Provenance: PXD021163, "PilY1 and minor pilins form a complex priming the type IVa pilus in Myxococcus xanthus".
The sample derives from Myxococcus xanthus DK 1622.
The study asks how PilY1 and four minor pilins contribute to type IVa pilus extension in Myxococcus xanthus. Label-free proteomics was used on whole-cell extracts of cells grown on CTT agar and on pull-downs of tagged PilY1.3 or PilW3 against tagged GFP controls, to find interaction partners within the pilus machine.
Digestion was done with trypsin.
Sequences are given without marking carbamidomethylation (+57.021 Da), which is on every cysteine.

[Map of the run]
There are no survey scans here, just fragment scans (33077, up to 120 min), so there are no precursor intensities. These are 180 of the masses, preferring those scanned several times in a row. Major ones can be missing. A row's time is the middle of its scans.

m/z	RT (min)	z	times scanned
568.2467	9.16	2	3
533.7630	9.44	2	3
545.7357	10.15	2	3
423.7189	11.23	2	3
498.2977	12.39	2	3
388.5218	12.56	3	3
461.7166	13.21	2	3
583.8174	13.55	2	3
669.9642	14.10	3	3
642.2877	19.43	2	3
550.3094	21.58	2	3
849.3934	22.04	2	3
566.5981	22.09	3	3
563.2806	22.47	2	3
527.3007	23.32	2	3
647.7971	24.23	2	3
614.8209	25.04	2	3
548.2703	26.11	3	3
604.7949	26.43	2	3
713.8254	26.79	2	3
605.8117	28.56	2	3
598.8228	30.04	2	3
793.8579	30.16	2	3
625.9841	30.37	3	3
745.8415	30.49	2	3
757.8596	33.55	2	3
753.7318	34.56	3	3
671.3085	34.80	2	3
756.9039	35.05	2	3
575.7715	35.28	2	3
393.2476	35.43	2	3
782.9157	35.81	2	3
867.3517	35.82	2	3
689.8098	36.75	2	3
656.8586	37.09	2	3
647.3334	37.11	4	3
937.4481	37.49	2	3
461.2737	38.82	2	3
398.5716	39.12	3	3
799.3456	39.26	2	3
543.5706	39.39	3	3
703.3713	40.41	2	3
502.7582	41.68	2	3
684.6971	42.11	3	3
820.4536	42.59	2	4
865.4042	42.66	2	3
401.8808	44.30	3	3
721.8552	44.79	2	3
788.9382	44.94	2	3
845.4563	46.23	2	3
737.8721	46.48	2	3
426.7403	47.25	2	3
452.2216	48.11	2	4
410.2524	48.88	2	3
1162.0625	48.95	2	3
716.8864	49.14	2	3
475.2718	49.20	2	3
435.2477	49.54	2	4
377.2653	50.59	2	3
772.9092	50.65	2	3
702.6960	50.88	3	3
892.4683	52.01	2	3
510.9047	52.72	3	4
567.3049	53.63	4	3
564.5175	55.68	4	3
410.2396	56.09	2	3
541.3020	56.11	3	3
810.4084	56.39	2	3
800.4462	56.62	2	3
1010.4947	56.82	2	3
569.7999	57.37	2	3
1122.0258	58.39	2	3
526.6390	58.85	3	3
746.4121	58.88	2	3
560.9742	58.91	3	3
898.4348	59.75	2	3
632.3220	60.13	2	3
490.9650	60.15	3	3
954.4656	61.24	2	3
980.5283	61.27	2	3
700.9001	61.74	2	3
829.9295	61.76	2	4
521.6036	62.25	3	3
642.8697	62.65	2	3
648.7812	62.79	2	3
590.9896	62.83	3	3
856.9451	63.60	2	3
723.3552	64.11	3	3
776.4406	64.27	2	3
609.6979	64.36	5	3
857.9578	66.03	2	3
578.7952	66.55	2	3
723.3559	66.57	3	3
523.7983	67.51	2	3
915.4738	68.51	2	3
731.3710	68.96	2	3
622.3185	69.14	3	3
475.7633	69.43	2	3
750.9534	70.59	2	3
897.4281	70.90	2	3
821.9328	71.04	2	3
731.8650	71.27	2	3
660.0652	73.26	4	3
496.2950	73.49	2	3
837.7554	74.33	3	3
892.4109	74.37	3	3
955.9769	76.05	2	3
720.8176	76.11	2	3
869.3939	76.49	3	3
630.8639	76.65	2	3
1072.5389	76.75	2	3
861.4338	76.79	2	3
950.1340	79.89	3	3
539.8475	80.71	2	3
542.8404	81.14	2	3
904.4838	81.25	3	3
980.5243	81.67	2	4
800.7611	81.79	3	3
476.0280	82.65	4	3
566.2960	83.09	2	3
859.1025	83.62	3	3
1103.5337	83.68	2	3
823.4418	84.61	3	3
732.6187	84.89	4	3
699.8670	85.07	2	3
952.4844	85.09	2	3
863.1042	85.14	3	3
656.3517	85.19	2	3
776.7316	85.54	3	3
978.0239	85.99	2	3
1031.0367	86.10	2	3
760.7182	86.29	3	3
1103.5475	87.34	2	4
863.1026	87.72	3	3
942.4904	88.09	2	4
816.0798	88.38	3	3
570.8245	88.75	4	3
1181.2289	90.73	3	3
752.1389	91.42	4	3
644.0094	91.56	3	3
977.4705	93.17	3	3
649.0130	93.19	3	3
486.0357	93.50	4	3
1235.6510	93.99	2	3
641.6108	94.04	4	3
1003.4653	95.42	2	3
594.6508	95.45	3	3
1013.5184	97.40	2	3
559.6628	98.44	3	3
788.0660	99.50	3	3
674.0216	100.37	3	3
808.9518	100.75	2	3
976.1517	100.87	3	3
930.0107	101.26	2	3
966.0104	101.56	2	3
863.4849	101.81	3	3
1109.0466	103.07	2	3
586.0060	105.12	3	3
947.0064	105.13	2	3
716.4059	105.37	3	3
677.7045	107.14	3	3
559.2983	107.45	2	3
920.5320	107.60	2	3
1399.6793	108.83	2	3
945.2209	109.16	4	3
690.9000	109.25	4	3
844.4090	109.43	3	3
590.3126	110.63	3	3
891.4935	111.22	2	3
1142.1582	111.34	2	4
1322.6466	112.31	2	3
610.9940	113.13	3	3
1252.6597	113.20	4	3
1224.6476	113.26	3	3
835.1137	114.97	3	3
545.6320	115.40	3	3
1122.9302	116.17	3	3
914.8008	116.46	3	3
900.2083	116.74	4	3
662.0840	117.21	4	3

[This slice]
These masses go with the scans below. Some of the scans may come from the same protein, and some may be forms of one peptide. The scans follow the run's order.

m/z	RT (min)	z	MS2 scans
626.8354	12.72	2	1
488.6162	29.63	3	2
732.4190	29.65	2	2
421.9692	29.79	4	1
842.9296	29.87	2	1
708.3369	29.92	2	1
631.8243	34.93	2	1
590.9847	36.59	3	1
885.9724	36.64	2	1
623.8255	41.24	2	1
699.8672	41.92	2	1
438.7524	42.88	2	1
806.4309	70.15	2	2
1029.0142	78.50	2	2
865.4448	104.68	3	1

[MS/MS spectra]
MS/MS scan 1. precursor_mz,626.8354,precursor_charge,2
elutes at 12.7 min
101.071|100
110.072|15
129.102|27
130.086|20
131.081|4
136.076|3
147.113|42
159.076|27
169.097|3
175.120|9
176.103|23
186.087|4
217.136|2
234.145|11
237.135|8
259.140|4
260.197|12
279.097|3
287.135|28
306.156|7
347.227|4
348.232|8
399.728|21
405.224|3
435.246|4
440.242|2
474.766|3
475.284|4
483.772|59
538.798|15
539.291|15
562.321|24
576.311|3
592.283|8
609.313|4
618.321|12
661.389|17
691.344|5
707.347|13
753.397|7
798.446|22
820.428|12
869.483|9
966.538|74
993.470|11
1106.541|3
Potential peptides: {"TGQPAHVSSGALK": "99%"}
Source protein: DUF1611 domain-containing protein (MXAN_5109, Q1D260)
Fragment annotation: imm Q at 101.071, imm H at 110.072, y1-H2O at 129.102, y1-NH3 at 130.086, a2 at 131.081, y1 at 147.113, b2 at 159.076, PA internal at 169.097, GQ internal at 186.087, HV internal at 237.135, a3 at 259.140, y2 at 260.197, b3 at 287.135, PAH internal at 306.156, y8++ at 399.728, PAHV internal at 405.224, y9++ at 435.246, y10-H2O++ at 474.766, y5 at 475.284, y10++ at 483.772, y11-H2O++ at 538.798, y11-NH3++ at 539.291, y6 at 562.321, y12++ at 576.311, b6 at 592.283, parent-NH3++ at 618.321, y7 at 661.389, y8 at 798.446, y9 at 869.483, y10 at 966.538, b11 at 993.470

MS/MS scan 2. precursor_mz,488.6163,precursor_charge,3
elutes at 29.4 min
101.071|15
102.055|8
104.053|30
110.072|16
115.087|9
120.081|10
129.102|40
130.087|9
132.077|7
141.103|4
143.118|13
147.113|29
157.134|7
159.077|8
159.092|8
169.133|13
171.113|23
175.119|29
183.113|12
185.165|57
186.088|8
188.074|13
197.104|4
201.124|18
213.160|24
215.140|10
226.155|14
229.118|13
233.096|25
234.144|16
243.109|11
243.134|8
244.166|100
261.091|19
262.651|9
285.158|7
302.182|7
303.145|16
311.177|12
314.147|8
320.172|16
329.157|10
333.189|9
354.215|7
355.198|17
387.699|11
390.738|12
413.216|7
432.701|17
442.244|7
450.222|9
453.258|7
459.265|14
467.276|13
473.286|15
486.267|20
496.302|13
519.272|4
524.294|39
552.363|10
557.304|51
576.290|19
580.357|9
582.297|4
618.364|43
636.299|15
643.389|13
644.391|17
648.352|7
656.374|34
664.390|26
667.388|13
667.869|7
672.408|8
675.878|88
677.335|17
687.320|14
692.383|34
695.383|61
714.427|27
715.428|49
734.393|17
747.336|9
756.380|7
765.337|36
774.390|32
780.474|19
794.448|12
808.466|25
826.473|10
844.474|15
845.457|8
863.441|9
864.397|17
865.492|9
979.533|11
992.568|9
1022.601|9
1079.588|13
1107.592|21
Potential peptides: {"IDGRPVGIVANQPK": "99%"}
Source protein: Carboxyl transferase domain protein (MXAN_3759, Q1D5Y2)
Fragment annotation: imm Q at 101.071, y1-H2O at 129.102, y1-NH3 at 130.087, y1 at 147.113, a2 at 201.124, y2-H2O at 226.155, b2 at 229.118, y2 at 244.166, VAN internal at 285.158, ANQ internal at 314.147, DGR internal at 329.157, y3-H2O at 354.215, y3-NH3 at 355.198, VANQ internal at 413.216, b4 at 442.244, y4 at 486.267, y5 at 557.304, y12++ at 618.364, y6 at 656.374, a7 at 667.388, y13++ at 675.878, b7 at 695.383, a8 at 780.474, b8 at 808.466, y8 at 826.473, y10 at 1022.601
Likely also present: ARPQAPAPTGWASR (3+, m/z 489.26): y1 at 175.119, y3 at 333.189, b4 at 453.258, b5 at 524.294, y5 at 576.290, y6 at 677.335, b7 at 692.383, y7 at 774.390

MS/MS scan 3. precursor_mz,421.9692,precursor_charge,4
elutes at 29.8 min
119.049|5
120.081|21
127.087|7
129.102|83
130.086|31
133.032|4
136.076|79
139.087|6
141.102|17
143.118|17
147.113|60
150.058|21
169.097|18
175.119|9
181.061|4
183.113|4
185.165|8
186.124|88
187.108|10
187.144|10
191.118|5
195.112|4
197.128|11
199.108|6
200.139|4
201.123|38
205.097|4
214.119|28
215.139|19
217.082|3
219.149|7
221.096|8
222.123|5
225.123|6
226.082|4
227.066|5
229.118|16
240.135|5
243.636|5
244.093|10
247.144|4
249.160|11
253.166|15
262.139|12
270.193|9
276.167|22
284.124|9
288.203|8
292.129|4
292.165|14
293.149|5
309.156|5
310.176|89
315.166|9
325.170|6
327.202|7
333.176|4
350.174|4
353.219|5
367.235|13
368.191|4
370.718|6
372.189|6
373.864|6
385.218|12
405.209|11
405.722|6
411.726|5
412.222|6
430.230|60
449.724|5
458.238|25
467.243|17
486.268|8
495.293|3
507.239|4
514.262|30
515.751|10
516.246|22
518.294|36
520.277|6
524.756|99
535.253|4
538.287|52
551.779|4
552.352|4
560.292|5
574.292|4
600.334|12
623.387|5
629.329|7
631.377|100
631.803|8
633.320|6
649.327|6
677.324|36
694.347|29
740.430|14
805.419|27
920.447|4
Potential peptides: {"LRDEYKQDVDIYK": "99%"}
Source protein: Carboxyl transferase domain protein (MXAN_3759, Q1D5Y2)
Fragment annotation: b2-NH3++ at 127.087, y1-H2O at 129.102, y1-NH3 at 130.086, imm Y at 136.076, y1 at 147.113, b2-NH3 at 253.166, b2 at 270.193, y2-H2O at 292.165, y2-NH3 at 293.149, y2 at 310.176, b8+++ at 350.174, b3-NH3 at 368.191, KQD internal at 372.189, b3 at 385.218, b7-H2O++ at 458.238, b7++ at 467.243, a4 at 486.268, b4 at 514.262, b8-H2O++ at 515.751, b8-NH3++ at 516.246, y4-H2O at 520.277, b8++ at 524.756, YKQD internal at 535.253, y4 at 538.287, b9++ at 574.292, b10++ at 631.803, a5 at 649.327, b5 at 677.324, b6 at 805.419

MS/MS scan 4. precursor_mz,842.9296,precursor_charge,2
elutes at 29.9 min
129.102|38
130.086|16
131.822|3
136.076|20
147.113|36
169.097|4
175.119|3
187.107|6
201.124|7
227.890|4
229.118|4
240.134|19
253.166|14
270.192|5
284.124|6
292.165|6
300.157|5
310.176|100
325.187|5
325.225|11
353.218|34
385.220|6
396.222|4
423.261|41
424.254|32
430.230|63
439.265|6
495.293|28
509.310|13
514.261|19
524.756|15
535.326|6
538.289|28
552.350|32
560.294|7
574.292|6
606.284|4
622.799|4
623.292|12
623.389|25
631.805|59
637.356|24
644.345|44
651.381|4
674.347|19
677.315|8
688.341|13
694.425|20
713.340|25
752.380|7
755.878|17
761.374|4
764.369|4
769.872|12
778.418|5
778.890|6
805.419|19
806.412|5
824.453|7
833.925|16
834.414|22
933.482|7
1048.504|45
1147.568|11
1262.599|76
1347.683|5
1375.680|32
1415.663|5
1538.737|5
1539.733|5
The same neutral mass as scan 3, at another charge and at about the same time. The peaks in common include that scan's b5, b6, b8++, b9++, b10++, y1, y2 and y4.
Potential peptides: {"LRDEYKQDVDIYK": "99%"}
Source protein: Carboxyl transferase domain protein (MXAN_3759, Q1D5Y2)
Fragment annotation: y1-H2O at 129.102, y1-NH3 at 130.086, imm Y at 136.076, y1 at 147.113, DI-CO internal at 201.124, DI internal at 229.118, b2-NH3 at 253.166, b2 at 270.192, y2-H2O at 292.165, y2 at 310.176, b3 at 385.220, y3 at 423.261, b4 at 514.261, b8++ at 524.756, y4 at 538.289, b9++ at 574.292, b10-H2O++ at 622.799, b10-NH3++ at 623.292, b10++ at 631.805, y5 at 637.356, b5 at 677.315, b11++ at 688.341, y6 at 752.380, b12-NH3++ at 761.374, b12++ at 769.872, b6 at 805.419, parent-H2O++ at 833.925, parent-NH3++ at 834.414, b7 at 933.482, b8 at 1048.504, b9 at 1147.568, b10 at 1262.599, a11 at 1347.683, b11 at 1375.680, y11 at 1415.663, b12 at 1538.737, b12 13C at 1539.733

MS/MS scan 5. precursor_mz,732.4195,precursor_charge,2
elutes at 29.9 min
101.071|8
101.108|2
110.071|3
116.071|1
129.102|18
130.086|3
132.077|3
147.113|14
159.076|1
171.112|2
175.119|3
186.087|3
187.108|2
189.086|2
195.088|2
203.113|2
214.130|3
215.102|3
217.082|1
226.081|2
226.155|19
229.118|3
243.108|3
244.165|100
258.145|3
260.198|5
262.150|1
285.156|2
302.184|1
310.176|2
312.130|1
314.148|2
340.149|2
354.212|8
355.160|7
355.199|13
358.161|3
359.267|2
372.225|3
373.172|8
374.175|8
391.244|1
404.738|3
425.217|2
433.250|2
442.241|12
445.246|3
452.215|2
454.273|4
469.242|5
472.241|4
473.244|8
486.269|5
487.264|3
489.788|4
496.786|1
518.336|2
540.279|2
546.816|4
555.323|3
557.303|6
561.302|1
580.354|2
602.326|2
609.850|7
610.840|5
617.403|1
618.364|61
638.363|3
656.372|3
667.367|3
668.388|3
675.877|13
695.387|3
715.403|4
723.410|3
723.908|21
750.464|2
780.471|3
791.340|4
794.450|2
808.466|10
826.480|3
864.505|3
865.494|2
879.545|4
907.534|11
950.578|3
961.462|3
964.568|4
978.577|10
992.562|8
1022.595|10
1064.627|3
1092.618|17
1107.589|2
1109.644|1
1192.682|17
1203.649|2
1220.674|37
Same neutral mass as scan 2, at another charge. Recurring here: that scan's y2, y4, y5, y6, y8, y10, y12++ and y13++.
Potential peptides: {"IDGRPVGIVANQPK": "99%"}
Source protein: Carboxyl transferase domain protein (MXAN_3759, Q1D5Y2)
Fragment annotation: imm Q at 101.071, imm K at 101.108, y1-H2O at 129.102, y1-NH3 at 130.086, y1 at 147.113, GI internal at 171.112, AN internal at 186.087, GR internal at 214.130, y2-H2O at 226.155, b2 at 229.118, NQ internal at 243.108, y2 at 244.165, a3 at 258.145, VAN internal at 285.156, ANQ internal at 314.148, y3-H2O at 354.212, y3-NH3 at 355.199, y3 at 372.225, b8++ at 404.738, b4-NH3 at 425.217, b4 at 442.241, b9++ at 454.273, y4-NH3 at 469.242, y4 at 486.269, b10++ at 489.788, y5-NH3 at 540.279, b11++ at 546.816, y5 at 557.303, b12-NH3++ at 602.326, y12-NH3++ at 609.850, b12++ at 610.840, y12++ at 618.364, b6 at 638.363, y6 at 656.372, y13-NH3++ at 667.367, y13++ at 675.877, b7 at 695.387, parent-H2O++ at 723.410, parent-NH3++ at 723.908, a8 at 780.471, b8 at 808.466, y8 at 826.480, a9 at 879.545, b9 at 907.534, a10 at 950.578, b10 at 978.577, y10 at 1022.595, a11 at 1064.627, b11 at 1092.618, a12 at 1192.682, b12-NH3 at 1203.649, b12 at 1220.674

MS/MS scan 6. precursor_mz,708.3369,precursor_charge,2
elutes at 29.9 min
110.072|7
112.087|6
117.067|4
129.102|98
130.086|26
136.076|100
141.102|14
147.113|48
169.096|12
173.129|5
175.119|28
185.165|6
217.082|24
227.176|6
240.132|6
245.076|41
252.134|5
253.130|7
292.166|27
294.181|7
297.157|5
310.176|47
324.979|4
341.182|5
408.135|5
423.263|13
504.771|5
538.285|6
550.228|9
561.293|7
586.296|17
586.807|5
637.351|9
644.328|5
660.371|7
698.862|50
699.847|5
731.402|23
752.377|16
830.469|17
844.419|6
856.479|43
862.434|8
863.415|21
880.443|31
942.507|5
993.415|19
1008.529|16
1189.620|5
Against scan 4, the neutral mass is about 269.19 Da lighter. Shared peaks include that scan's y1, y2, y3, y4, y5 and y6. Shifted by that mass: that scan's b4 to 245.076 (b2 here), b5 to 408.135 (b3 here), b10 to 993.415 (b8 here).
Potential peptides: {"DEYKQDVDIYK": "99%"}
Source protein: Carboxyl transferase domain protein (MXAN_3759, Q1D5Y2)
Fragment annotation: y1-H2O at 129.102, y1-NH3 at 130.086, imm Y at 136.076, y1 at 147.113, a2 at 217.082, b2 at 245.076, y2-H2O at 292.166, y2 at 310.176, b3 at 408.135, y3 at 423.263, y8++ at 504.771, y4 at 538.285, y9++ at 586.296, y5 at 637.351, y6 at 752.377, y7-H2O at 862.434, y7-NH3 at 863.415, y7 at 880.443, b8 at 993.415, y8 at 1008.529

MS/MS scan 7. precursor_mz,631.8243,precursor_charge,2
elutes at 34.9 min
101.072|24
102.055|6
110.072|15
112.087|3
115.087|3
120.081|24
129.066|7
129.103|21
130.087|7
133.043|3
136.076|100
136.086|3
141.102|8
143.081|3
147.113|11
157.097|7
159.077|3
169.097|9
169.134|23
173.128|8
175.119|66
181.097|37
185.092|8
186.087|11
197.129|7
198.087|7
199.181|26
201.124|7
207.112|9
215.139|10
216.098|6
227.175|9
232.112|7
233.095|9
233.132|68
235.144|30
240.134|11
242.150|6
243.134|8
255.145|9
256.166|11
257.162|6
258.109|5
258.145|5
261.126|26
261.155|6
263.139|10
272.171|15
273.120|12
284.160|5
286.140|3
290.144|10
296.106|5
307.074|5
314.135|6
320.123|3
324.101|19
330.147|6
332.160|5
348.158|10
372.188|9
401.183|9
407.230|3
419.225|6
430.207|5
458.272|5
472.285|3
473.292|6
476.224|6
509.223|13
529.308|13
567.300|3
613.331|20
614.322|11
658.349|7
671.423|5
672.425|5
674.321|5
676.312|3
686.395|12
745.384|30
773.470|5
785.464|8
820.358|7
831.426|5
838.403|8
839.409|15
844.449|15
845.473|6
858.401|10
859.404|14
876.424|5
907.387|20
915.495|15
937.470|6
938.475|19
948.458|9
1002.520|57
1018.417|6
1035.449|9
Potential peptides: {"M(ox)ISAVSEASVPR": "99%"}
Source protein: Carboxyl transferase domain protein (MXAN_3759, Q1D5Y2)
Fragment annotation: imm E at 102.055, imm R-NH3 at 112.087, y1 at 175.119, b2-CH4SO at 197.129, a2 at 233.132, SAV-H2O internal at 240.134, y2-NH3 at 255.145, SAV internal at 258.145, b2 at 261.126, y2 at 272.171, b3-CH4SO at 284.160, b3-H2O at 330.147, b3 at 348.158, b4-H2O at 401.183, y4 at 458.272, y5 at 529.308, y6 at 658.349, y7 at 745.384, y8 at 844.449, y9 at 915.495, y10 at 1002.520

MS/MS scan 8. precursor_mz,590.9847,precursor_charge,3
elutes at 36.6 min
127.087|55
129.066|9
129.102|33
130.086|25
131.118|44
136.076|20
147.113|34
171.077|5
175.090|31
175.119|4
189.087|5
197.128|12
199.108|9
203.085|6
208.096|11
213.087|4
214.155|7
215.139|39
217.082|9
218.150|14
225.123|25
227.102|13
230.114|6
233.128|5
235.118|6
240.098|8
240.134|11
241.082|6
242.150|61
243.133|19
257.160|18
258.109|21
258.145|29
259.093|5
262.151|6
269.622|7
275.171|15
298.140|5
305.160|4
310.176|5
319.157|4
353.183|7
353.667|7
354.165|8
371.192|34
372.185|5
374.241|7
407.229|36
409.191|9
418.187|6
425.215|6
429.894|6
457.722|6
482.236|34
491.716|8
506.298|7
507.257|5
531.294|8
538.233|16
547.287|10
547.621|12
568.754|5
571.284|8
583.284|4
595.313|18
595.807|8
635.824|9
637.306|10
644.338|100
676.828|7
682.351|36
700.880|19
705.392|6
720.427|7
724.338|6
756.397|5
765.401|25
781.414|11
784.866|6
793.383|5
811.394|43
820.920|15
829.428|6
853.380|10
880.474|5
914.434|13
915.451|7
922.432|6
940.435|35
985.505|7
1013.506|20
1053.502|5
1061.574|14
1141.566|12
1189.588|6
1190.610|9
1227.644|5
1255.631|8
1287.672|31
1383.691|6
Potential peptides: {"IQELPEAERPAYVQK": "99%"}
Source protein: Carboxyl transferase domain protein (MXAN_3759, Q1D5Y2)
Fragment annotation: y1-H2O at 129.102, y1-NH3 at 130.086, imm Y at 136.076, y1 at 147.113, a2 at 214.155, b2-NH3 at 225.123, b2 at 242.150, y2-H2O at 257.160, y2-NH3 at 258.145, y2 at 275.171, PEA internal at 298.140, b3-H2O at 353.183, b3-NH3 at 354.165, b3 at 371.192, y3 at 374.241, y9++ at 531.294, PEAER internal at 583.284, y10++ at 595.807, y11-NH3++ at 635.824, y11++ at 644.338, y12++ at 700.880, y6 at 705.392, y13-H2O++ at 756.397, y13++ at 765.401, b7 at 781.414, y14-NH3++ at 820.920, y14++ at 829.428, y9 at 1061.574, y10 at 1190.610, y11 at 1287.672
Likely also present: RHDEVSEEATLVPYK (3+, m/z 591.63): y2 at 310.176, y3 at 407.229, b3 at 409.191, y4 at 506.298, b4 at 538.233, b5 at 637.306, y6 at 720.427, b6 at 724.338, b7 at 853.380

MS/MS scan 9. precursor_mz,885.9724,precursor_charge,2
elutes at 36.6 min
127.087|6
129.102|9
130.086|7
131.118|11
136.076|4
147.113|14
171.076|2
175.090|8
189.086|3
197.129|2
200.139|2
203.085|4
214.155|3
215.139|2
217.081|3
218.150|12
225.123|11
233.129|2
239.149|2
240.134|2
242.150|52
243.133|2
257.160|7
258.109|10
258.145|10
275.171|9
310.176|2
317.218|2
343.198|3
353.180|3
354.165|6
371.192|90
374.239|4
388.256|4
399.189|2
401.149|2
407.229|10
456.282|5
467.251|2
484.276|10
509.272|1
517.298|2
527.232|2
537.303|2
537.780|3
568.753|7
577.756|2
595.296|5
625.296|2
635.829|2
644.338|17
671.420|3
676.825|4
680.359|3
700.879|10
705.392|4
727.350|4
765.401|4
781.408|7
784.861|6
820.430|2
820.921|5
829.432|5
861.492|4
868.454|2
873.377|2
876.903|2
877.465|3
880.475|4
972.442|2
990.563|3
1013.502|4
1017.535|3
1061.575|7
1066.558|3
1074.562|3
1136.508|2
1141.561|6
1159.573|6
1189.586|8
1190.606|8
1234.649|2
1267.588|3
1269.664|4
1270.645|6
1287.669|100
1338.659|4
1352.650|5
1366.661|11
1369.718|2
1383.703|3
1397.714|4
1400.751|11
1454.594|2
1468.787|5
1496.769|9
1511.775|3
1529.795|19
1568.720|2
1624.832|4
The same neutral mass as scan 8, in a different charge state and at about the same time. Shared peaks include scan 8's y6, y9, y10, y11, y11++, y12++, y13++ and y14++.
Potential peptides: {"IQELPEAERPAYVQK": "99%"}
Source protein: Carboxyl transferase domain protein (MXAN_3759, Q1D5Y2)
Fragment annotation: y1-H2O at 129.102, y1-NH3 at 130.086, imm Y at 136.076, y1 at 147.113, a2 at 214.155, EL-CO internal at 215.139, b2-NH3 at 225.123, b2 at 242.150, EL internal at 243.133, y2-H2O at 257.160, QE internal at 258.109, y2-NH3 at 258.145, y2 at 275.171, a3 at 343.198, b3-H2O at 353.180, b3-NH3 at 354.165, b3 at 371.192, y3 at 374.239, a4 at 456.282, b4-NH3 at 467.251, b4 at 484.276, y4 at 537.303, y11-NH3++ at 635.829, y11++ at 644.338, y12++ at 700.879, y6 at 705.392, y13++ at 765.401, b7 at 781.408, y14-H2O++ at 820.430, y14-NH3++ at 820.921, y14++ at 829.432, y7 at 861.492, parent-NH3++ at 877.465, y9 at 1061.575, b9 at 1066.558, y10 at 1190.606, b11 at 1234.649, y11-H2O at 1269.664, y11-NH3 at 1270.645, y11 at 1287.669, a12 at 1369.718, b12 at 1397.714, y12 at 1400.751, a13 at 1468.787, b13 at 1496.769, y13-H2O at 1511.775, y13 at 1529.795, b14 at 1624.832

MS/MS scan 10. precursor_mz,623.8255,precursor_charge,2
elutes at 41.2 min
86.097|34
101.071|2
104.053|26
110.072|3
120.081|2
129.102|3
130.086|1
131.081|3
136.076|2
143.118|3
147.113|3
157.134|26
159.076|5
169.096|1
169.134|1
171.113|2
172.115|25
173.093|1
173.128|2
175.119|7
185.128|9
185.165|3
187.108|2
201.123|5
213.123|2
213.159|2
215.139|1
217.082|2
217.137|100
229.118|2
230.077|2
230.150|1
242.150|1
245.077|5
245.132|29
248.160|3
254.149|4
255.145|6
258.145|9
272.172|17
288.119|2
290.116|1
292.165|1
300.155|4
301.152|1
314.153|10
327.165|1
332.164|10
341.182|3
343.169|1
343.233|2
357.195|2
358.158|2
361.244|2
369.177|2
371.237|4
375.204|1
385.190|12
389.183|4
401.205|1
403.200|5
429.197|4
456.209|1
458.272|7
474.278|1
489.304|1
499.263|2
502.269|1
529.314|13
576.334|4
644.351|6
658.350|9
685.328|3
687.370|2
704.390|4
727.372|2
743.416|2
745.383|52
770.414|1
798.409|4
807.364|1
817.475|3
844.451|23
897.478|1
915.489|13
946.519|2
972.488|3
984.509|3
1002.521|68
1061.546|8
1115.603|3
Compared with scan 7, this peptide measures about 16.00 Da lighter. The peaks in common include scan 7's y2, y4, y5, y6, y7, y8, y9 and y10. Moved by the same mass: that scan's b2 to 245.132, b3 to 332.164.
Potential peptides: {"MISAVSEASVPR": "99%"}
Source protein: Carboxyl transferase domain protein (MXAN_3759, Q1D5Y2)
Fragment annotation: imm L/I at 86.097, imm M at 104.053, SA-CO internal at 131.081, AV-CO internal at 143.118, SA internal at 159.076, VS-H2O internal at 169.096, AV internal at 171.113, IS-CO internal at 173.128, y1 at 175.119, VS internal at 187.108, IS internal at 201.123, SE internal at 217.082, a2 at 217.137, b2 at 245.132, y2-NH3 at 255.145, SAV internal at 258.145, y2 at 272.172, SEA internal at 288.119, b3-H2O at 314.153, b3 at 332.164, y3 at 371.237, a4 at 375.204, b4-H2O at 385.190, b4 at 403.200, y4 at 458.272, b5 at 502.269, y5 at 529.314, y6 at 658.350, y7-H2O at 727.372, y7 at 745.383, y8 at 844.451, y9-H2O at 897.478, y9 at 915.489, y10-H2O at 984.509, y10 at 1002.521, y11 at 1115.603
Likely also present: AIDEIQSQLTK (2+, m/z 623.34): y1 at 147.113, b2 at 185.128, y2 at 248.160, b3 at 300.155, y3 at 361.244, b4 at 429.197, y4 at 489.304, y5 at 576.334, y6 at 704.390, y7 at 817.475, y8 at 946.519, y9 at 1061.546

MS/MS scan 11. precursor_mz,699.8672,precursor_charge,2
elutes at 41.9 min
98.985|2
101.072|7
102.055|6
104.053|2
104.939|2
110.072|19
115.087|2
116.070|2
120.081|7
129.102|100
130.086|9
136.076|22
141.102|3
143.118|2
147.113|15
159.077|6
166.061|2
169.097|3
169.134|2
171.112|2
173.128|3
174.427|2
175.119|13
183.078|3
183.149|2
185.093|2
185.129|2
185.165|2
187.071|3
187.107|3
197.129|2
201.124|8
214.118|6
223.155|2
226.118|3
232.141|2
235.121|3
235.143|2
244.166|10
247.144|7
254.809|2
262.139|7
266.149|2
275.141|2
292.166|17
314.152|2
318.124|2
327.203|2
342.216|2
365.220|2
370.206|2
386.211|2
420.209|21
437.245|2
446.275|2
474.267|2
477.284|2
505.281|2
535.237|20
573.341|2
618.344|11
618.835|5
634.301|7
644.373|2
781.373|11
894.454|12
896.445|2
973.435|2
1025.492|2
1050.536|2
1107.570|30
Potential peptides: {"YKGGVLFVDSADK": "99%"}
Source protein: Carboxyl transferase domain protein (MXAN_3759, Q1D5Y2)
Fragment annotation: imm F at 120.081, y1-H2O at 129.102, y1-NH3 at 130.086, imm Y at 136.076, y1 at 147.113, SA internal at 159.077, AD internal at 187.071, GGV internal at 214.118, FV internal at 247.144, y2 at 262.139, b2-NH3 at 275.141, b2 at 292.166, GGVL internal at 327.203, KGGV internal at 342.216, y4 at 420.209, a5 at 477.284, b5 at 505.281, y5 at 535.237, y6 at 634.301, y7 at 781.373, y8 at 894.454, y10 at 1050.536, y11 at 1107.570

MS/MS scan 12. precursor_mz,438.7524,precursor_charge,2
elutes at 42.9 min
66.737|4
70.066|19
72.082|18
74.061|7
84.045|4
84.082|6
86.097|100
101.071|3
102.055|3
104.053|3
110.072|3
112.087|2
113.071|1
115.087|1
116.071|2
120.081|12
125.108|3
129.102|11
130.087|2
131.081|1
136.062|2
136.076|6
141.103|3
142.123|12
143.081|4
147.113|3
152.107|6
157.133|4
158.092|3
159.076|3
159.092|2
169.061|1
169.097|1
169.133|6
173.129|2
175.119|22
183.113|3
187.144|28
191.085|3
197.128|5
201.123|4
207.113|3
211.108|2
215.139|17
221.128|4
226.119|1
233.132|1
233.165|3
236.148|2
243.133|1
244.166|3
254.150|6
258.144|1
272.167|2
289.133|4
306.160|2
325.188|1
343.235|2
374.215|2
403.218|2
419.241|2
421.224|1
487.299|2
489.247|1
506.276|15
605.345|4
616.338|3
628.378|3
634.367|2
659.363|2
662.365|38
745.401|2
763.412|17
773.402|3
Potential peptides: {"LTGVSLMR": "99%"}
Source protein: DUF1611 domain-containing protein (MXAN_5109, Q1D260)
Fragment annotation: imm V at 72.082, imm T at 74.061, imm L/I at 86.097, imm M at 104.053, imm R-NH3 at 112.087, TG-CO internal at 131.081, y1-NH3 at 158.092, TG internal at 159.076, SL-CO internal at 173.129, y1 at 175.119, SL-H2O internal at 183.113, a2 at 187.144, b2-H2O at 197.128, SL internal at 201.123, b2 at 215.139, a3 at 244.166, b3-H2O at 254.150, TGV internal at 258.144, y2-NH3 at 289.133, y2 at 306.160, y3 at 419.241, y4-NH3 at 489.247, y4 at 506.276, y5 at 605.345, y6 at 662.365, y7-H2O at 745.401, y7 at 763.412

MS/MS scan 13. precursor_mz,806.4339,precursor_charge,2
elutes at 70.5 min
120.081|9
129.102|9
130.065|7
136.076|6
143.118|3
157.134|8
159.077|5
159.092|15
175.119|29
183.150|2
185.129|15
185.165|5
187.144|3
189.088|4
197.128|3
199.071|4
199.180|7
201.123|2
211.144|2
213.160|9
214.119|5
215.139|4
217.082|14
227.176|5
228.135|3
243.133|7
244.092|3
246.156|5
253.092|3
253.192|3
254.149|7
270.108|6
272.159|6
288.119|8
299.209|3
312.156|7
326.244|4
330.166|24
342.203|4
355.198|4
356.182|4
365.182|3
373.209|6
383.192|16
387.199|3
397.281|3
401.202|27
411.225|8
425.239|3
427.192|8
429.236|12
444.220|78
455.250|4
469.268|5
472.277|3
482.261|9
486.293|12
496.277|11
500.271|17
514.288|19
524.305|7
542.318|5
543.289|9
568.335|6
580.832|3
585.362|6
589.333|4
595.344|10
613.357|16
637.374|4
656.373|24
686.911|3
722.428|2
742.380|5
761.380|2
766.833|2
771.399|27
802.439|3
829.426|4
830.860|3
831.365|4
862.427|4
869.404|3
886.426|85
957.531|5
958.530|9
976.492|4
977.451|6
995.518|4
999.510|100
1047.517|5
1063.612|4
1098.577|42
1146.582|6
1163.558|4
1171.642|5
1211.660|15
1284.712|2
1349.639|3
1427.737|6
Potential peptides: {"LASELVIDDIVPGDR": "99%"}
Source protein: Carboxyl transferase domain protein (MXAN_3759, Q1D5Y2)
Fragment annotation: a2 at 157.134, AS internal at 159.077, y1 at 175.119, b2 at 185.129, LV-CO internal at 185.165, SE-CO internal at 189.088, VP internal at 197.128, SE-H2O internal at 199.071, LV internal at 213.160, EL-CO internal at 215.139, SE internal at 217.082, EL internal at 243.133, b3-H2O at 254.149, PGD internal at 270.108, b3 at 272.159, ASE internal at 288.119, SEL-H2O internal at 312.156, LVI internal at 326.244, SEL internal at 330.166, ELV internal at 342.203, a4 at 373.209, b4-H2O at 383.192, b4 at 401.202, DIVP internal at 425.239, y4-NH3 at 427.192, SELV internal at 429.236, y4 at 444.220, a5 at 486.293, b5-H2O at 496.277, b5 at 514.288, y5 at 543.289, a6 at 585.362, b6-H2O at 595.344, b6 at 613.357, y6 at 656.373, y7 at 771.399, y8-NH3 at 869.404, y8 at 886.426, y9 at 999.510, y10 at 1098.577, y11 at 1211.660, y13 at 1427.737

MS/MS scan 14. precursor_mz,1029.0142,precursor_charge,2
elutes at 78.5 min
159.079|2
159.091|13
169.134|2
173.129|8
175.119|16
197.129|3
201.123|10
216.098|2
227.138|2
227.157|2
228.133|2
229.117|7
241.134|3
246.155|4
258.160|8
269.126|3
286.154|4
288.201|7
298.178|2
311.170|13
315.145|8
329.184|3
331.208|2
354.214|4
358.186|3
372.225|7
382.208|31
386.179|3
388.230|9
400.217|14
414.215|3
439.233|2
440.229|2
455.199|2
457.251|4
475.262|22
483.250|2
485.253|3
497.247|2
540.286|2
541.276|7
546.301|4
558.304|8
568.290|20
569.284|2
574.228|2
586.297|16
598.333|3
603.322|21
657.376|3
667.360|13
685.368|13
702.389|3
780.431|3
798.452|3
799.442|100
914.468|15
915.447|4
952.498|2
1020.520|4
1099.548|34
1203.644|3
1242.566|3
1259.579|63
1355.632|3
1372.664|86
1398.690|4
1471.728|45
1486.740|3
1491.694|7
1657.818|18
Potential peptides: {"SLAGAWVLCANDPVGASGGVR": "99%"}
Source protein: DUF1611 domain-containing protein (MXAN_5109, Q1D260)
Fragment annotation: imm W at 159.091, PV-CO internal at 169.134, a2 at 173.129, y1 at 175.119, PV internal at 197.129, b2 at 201.123, GAS internal at 216.098, VGA internal at 228.133, WV-CO internal at 258.160, WV internal at 286.154, b4-H2O at 311.170, GAW internal at 315.145, b4 at 329.184, y3 at 331.208, a5 at 372.225, b5-H2O at 382.208, AGAW internal at 386.179, y4 at 388.230, b5 at 400.217, GAWV internal at 414.215, y5-H2O at 457.251, y5 at 475.262, y12-H2O++ at 541.276, y6 at 546.301, a6 at 558.304, b6-H2O at 568.290, b6 at 586.297, y7 at 603.322, a7 at 657.376, b7-H2O at 667.360, b7 at 685.368, y8 at 702.389, b8-H2O at 780.431, b8 at 798.452, y9 at 799.442, y10 at 914.468, y12 at 1099.548, y13-NH3 at 1242.566, y13 at 1259.579, b13 at 1355.632, y14 at 1372.664, y15 at 1471.728, y16 at 1657.818

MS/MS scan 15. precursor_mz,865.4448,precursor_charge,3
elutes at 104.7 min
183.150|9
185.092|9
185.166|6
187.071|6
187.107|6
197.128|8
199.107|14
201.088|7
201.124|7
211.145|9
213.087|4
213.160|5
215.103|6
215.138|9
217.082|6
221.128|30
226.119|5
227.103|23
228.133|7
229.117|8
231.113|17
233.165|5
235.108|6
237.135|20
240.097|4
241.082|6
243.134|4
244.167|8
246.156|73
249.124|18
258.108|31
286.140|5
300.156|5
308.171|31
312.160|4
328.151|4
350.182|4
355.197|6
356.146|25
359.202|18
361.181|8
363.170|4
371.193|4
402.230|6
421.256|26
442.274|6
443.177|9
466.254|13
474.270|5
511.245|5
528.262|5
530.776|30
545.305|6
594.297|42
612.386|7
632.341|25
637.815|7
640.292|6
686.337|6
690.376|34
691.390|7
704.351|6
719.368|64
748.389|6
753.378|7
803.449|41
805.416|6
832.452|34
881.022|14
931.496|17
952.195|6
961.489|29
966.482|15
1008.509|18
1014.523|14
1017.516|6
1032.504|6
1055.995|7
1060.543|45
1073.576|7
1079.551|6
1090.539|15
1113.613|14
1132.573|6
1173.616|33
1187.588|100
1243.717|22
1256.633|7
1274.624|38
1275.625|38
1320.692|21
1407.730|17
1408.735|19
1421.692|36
Potential peptides: {"VHALPDGLQELFSPEEISSAIDAR": "99%"}
Source protein: Uncharacterized protein (MXAN_7349, Q1CVW6)
Fragment annotation: LP-CO internal at 183.150, SP internal at 185.092, DA internal at 187.071, PE-CO internal at 199.107, IS internal at 201.124, LP internal at 211.145, PD internal at 213.087, EL-CO internal at 215.138, PE internal at 227.103, ID internal at 229.117, FS internal at 235.108, b2 at 237.135, QE-H2O internal at 240.097, EL internal at 243.134, y2 at 246.156, QE internal at 258.108, DGL internal at 286.140, AID internal at 300.156, b3 at 308.171, PEE internal at 356.146, y3 at 361.181, LQE internal at 371.193, b8++ at 402.230, b4 at 421.256, SPEE internal at 443.177, b9++ at 466.254, y4 at 474.270, b10++ at 530.776, y5 at 545.305, y11++ at 594.297, y6 at 632.341, y12++ at 637.815, PDGLQE internal at 640.292, y7 at 719.368, b8 at 803.449, y8 at 832.452, b9 at 931.496, y9 at 961.489, b10 at 1060.543, y10 at 1090.539, b11 at 1173.616, y11 at 1187.588, y12 at 1274.624, y12 13C at 1275.625, b12 at 1320.692, b13 at 1407.730, b13 13C at 1408.735, y13 at 1421.692

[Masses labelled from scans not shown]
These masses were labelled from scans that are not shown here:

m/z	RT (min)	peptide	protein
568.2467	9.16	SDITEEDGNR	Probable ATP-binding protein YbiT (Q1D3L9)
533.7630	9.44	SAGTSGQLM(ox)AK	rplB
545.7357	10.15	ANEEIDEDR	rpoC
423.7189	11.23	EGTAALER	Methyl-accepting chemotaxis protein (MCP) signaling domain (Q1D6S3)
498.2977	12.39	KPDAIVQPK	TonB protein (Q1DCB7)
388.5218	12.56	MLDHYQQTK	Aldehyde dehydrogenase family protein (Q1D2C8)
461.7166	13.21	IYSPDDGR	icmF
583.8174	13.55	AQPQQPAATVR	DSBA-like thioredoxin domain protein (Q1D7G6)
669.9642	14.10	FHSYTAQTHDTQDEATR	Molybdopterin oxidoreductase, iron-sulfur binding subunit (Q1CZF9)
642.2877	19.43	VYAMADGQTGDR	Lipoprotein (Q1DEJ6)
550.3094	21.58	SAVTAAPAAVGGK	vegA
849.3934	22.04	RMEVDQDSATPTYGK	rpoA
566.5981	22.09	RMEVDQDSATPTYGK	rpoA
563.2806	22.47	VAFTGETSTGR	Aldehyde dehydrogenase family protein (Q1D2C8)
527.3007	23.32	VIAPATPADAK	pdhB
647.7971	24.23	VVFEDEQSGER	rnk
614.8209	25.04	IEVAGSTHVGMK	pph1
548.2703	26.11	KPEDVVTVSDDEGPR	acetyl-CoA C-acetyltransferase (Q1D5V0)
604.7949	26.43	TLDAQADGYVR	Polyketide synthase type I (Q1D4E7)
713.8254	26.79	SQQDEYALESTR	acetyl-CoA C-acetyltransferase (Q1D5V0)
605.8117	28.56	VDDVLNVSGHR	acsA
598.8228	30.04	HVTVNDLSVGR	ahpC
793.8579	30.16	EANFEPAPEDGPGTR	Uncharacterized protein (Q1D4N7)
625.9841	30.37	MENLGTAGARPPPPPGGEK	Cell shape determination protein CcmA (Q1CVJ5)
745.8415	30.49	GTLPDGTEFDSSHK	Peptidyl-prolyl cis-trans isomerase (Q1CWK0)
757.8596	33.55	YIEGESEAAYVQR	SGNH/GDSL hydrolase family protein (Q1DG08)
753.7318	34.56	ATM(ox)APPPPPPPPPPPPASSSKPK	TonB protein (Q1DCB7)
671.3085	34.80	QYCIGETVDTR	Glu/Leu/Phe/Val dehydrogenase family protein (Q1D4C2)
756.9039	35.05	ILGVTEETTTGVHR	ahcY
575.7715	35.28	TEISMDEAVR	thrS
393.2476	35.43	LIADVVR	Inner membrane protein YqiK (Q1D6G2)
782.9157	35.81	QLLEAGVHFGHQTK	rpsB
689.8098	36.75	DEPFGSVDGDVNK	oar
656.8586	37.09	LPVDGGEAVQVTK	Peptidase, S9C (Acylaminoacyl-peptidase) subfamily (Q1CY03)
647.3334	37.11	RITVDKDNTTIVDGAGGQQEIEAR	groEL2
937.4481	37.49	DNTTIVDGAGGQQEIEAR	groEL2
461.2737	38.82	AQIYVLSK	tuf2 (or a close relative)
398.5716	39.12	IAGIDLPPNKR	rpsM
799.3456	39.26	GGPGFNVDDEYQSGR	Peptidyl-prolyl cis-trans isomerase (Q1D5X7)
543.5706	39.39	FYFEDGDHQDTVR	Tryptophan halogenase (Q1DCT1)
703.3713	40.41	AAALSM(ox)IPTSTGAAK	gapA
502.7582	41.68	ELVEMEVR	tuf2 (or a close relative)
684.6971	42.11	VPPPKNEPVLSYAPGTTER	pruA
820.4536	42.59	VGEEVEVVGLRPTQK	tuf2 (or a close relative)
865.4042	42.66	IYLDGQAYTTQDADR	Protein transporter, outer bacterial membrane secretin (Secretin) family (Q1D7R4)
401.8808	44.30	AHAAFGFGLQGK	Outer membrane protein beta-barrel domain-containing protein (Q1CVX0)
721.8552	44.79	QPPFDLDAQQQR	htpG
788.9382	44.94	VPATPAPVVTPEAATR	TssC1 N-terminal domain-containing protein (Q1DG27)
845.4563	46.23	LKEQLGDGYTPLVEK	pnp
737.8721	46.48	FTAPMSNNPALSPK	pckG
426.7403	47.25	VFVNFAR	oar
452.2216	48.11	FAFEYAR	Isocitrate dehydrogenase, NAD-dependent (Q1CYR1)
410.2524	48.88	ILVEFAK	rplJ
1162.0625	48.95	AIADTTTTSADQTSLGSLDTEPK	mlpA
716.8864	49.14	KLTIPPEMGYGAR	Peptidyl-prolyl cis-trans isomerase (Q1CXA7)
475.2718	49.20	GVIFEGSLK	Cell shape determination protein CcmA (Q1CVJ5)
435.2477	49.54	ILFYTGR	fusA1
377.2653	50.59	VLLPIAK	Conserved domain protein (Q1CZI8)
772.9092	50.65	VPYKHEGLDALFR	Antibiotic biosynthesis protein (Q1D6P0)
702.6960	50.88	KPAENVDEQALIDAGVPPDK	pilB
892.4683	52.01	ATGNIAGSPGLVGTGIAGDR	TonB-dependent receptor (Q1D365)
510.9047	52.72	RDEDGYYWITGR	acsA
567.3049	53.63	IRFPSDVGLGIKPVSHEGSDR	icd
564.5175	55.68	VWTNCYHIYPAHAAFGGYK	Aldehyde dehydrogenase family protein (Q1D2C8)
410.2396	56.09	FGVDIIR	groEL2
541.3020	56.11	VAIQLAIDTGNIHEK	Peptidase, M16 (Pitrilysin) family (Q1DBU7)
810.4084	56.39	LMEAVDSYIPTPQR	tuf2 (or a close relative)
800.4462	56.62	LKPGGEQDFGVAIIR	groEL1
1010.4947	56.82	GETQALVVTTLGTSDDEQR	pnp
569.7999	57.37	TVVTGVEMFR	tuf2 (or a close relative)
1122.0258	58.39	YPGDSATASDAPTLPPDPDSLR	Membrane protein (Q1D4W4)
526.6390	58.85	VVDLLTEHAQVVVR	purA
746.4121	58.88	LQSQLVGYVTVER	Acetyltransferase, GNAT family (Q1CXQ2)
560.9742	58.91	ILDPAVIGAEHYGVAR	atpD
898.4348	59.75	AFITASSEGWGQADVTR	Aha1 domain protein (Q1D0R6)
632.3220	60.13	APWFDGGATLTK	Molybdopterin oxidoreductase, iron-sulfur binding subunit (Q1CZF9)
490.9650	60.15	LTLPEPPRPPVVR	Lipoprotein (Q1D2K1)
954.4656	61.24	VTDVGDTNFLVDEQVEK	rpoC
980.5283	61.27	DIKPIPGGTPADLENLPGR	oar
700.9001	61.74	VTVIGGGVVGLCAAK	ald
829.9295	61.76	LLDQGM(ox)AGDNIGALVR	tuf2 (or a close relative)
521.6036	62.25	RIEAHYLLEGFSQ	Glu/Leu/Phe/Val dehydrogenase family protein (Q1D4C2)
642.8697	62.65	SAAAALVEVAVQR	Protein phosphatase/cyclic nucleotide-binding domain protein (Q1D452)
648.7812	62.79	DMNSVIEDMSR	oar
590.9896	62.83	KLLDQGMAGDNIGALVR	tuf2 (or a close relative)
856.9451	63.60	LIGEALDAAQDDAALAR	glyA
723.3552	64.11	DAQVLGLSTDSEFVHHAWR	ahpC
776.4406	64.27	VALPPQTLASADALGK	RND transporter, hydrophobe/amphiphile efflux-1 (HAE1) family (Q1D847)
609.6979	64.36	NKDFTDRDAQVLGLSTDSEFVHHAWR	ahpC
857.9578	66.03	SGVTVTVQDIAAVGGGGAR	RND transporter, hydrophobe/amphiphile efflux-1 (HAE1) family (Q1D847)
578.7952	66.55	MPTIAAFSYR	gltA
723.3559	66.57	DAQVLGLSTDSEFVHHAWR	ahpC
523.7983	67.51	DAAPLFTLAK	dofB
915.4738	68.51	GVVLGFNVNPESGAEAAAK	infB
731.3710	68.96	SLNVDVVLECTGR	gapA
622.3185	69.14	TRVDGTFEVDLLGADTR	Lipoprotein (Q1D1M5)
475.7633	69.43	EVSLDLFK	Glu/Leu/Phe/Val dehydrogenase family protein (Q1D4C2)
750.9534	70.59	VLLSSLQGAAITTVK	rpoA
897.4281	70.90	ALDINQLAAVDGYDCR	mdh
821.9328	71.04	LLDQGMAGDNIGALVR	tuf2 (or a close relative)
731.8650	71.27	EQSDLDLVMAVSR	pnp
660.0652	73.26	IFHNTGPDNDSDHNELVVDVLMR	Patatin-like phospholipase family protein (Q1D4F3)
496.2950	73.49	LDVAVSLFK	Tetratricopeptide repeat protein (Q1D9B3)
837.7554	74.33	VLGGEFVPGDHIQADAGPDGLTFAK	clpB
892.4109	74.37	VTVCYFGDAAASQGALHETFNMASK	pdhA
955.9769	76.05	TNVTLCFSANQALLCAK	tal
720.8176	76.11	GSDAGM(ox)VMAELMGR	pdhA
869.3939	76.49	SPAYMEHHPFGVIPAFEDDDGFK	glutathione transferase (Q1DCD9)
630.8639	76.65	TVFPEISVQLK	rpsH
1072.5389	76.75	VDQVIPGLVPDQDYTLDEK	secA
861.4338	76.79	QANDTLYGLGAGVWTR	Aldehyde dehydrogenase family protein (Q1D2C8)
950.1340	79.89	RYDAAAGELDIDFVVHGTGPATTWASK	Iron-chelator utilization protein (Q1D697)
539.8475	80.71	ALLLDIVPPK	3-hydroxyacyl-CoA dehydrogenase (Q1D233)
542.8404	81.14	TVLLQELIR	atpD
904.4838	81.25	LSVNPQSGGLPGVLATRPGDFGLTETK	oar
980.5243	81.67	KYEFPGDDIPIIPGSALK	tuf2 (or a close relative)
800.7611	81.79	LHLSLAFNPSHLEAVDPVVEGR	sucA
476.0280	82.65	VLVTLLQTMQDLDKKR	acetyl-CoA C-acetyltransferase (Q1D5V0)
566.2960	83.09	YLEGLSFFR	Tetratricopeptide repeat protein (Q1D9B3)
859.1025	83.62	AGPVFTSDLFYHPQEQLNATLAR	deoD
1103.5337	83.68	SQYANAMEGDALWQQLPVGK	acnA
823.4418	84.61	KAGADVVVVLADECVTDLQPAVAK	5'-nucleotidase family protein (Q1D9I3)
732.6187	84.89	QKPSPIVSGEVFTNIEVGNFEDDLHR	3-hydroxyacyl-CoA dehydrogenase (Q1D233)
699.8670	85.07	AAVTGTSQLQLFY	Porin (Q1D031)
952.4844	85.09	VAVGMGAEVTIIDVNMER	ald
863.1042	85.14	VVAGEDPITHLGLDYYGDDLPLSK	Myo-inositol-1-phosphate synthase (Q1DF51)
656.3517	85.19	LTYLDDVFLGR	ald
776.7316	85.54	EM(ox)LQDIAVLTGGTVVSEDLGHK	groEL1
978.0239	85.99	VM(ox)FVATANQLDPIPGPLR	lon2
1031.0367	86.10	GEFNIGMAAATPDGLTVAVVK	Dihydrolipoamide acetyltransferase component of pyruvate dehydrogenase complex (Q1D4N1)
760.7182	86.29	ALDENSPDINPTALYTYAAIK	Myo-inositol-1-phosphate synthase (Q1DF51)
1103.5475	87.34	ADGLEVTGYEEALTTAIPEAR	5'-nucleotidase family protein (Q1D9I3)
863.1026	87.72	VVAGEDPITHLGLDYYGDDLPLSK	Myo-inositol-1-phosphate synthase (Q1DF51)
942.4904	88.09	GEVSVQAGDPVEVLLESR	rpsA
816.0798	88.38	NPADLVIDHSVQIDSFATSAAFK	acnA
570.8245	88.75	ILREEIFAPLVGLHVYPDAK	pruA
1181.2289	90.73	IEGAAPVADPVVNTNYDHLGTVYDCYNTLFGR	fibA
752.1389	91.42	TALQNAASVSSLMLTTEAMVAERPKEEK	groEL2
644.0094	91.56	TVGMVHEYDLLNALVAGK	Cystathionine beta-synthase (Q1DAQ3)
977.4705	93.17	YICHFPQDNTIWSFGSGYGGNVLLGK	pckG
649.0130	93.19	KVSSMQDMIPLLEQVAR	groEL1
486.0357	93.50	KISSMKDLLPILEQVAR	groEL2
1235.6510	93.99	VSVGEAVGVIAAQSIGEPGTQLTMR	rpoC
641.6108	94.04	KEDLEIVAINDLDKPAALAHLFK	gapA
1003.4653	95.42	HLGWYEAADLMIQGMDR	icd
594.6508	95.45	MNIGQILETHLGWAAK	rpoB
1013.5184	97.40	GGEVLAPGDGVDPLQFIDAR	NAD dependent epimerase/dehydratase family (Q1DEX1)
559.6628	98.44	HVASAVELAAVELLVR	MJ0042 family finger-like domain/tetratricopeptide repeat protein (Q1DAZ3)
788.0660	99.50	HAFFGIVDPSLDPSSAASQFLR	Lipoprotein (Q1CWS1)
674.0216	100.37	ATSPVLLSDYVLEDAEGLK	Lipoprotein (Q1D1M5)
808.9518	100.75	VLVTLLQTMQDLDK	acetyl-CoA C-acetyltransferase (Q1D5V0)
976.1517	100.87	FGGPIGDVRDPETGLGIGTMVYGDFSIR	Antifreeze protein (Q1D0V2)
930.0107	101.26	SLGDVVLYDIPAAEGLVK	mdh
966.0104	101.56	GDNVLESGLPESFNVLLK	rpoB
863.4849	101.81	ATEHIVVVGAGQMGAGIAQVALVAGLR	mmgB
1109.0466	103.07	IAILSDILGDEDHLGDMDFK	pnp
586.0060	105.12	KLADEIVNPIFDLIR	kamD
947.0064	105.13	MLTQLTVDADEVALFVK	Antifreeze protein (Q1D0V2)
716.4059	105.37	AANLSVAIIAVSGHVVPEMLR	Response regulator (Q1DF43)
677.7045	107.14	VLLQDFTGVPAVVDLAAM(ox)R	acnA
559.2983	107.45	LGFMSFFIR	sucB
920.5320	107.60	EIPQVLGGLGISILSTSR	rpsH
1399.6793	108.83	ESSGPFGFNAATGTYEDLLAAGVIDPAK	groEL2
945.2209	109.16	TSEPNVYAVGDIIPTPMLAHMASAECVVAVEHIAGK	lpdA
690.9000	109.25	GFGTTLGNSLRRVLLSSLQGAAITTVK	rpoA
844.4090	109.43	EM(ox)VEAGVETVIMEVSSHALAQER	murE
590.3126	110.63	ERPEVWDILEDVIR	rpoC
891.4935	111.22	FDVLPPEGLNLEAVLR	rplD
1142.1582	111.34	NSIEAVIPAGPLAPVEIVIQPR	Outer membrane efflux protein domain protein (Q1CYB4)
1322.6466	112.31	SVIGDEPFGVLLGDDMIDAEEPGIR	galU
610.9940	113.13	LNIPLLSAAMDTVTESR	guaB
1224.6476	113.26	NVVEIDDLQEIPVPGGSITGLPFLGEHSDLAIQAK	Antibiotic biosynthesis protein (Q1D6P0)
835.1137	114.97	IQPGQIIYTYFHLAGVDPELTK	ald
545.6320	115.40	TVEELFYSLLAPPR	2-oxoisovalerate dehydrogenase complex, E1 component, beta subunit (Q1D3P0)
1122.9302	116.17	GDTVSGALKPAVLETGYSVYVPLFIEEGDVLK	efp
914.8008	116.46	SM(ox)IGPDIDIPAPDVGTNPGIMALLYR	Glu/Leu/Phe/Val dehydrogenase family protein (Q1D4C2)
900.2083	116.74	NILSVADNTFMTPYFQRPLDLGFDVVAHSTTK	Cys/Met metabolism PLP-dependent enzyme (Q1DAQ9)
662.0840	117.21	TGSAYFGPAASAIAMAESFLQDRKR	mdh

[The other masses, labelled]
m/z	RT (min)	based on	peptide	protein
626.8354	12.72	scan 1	TGQPAHVSSGALK	DUF1611 domain-containing protein (Q1D260)
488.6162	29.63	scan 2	IDGRPVGIVANQPK	Carboxyl transferase domain protein (Q1D5Y2)
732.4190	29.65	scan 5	IDGRPVGIVANQPK	Carboxyl transferase domain protein (Q1D5Y2)
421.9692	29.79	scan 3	LRDEYKQDVDIYK	Carboxyl transferase domain protein (Q1D5Y2)
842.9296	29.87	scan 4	LRDEYKQDVDIYK	Carboxyl transferase domain protein (Q1D5Y2)
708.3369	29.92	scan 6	DEYKQDVDIYK	Carboxyl transferase domain protein (Q1D5Y2)
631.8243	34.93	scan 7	M(ox)ISAVSEASVPR	Carboxyl transferase domain protein (Q1D5Y2)
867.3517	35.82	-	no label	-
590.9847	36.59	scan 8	IQELPEAERPAYVQK	Carboxyl transferase domain protein (Q1D5Y2)
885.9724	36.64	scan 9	IQELPEAERPAYVQK	Carboxyl transferase domain protein (Q1D5Y2)
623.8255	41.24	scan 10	MISAVSEASVPR	Carboxyl transferase domain protein (Q1D5Y2)
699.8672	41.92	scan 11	YKGGVLFVDSADK	Carboxyl transferase domain protein (Q1D5Y2)
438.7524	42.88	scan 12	LTGVSLMR	DUF1611 domain-containing protein (Q1D260)
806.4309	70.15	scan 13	LASELVIDDIVPGDR	Carboxyl transferase domain protein (Q1D5Y2)
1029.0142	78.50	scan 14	SLAGAWVLCANDPVGASGGVR	DUF1611 domain-containing protein (Q1D260)
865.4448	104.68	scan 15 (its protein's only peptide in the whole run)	VHALPDGLQELFSPEEISSAIDAR	Uncharacterized protein (Q1CVW6) (rests on one peptide)
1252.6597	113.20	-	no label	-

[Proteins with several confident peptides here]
- Scans 1, 12 and 14: 3 peptides of DUF1611 domain-containing protein (MXAN_5109, Q1D260). These scans cover residues 133-145, 190-197 and 270-290 of its 353 residues.
- Scans 2, 3, 4, 5, 6, 7, 8, 9, 10, 11 and 13: 7 peptides of Carboxyl transferase domain protein (MXAN_3759, Q1D5Y2). These scans cover residues 312-338, 380-391 and 442-484 of its 513 residues.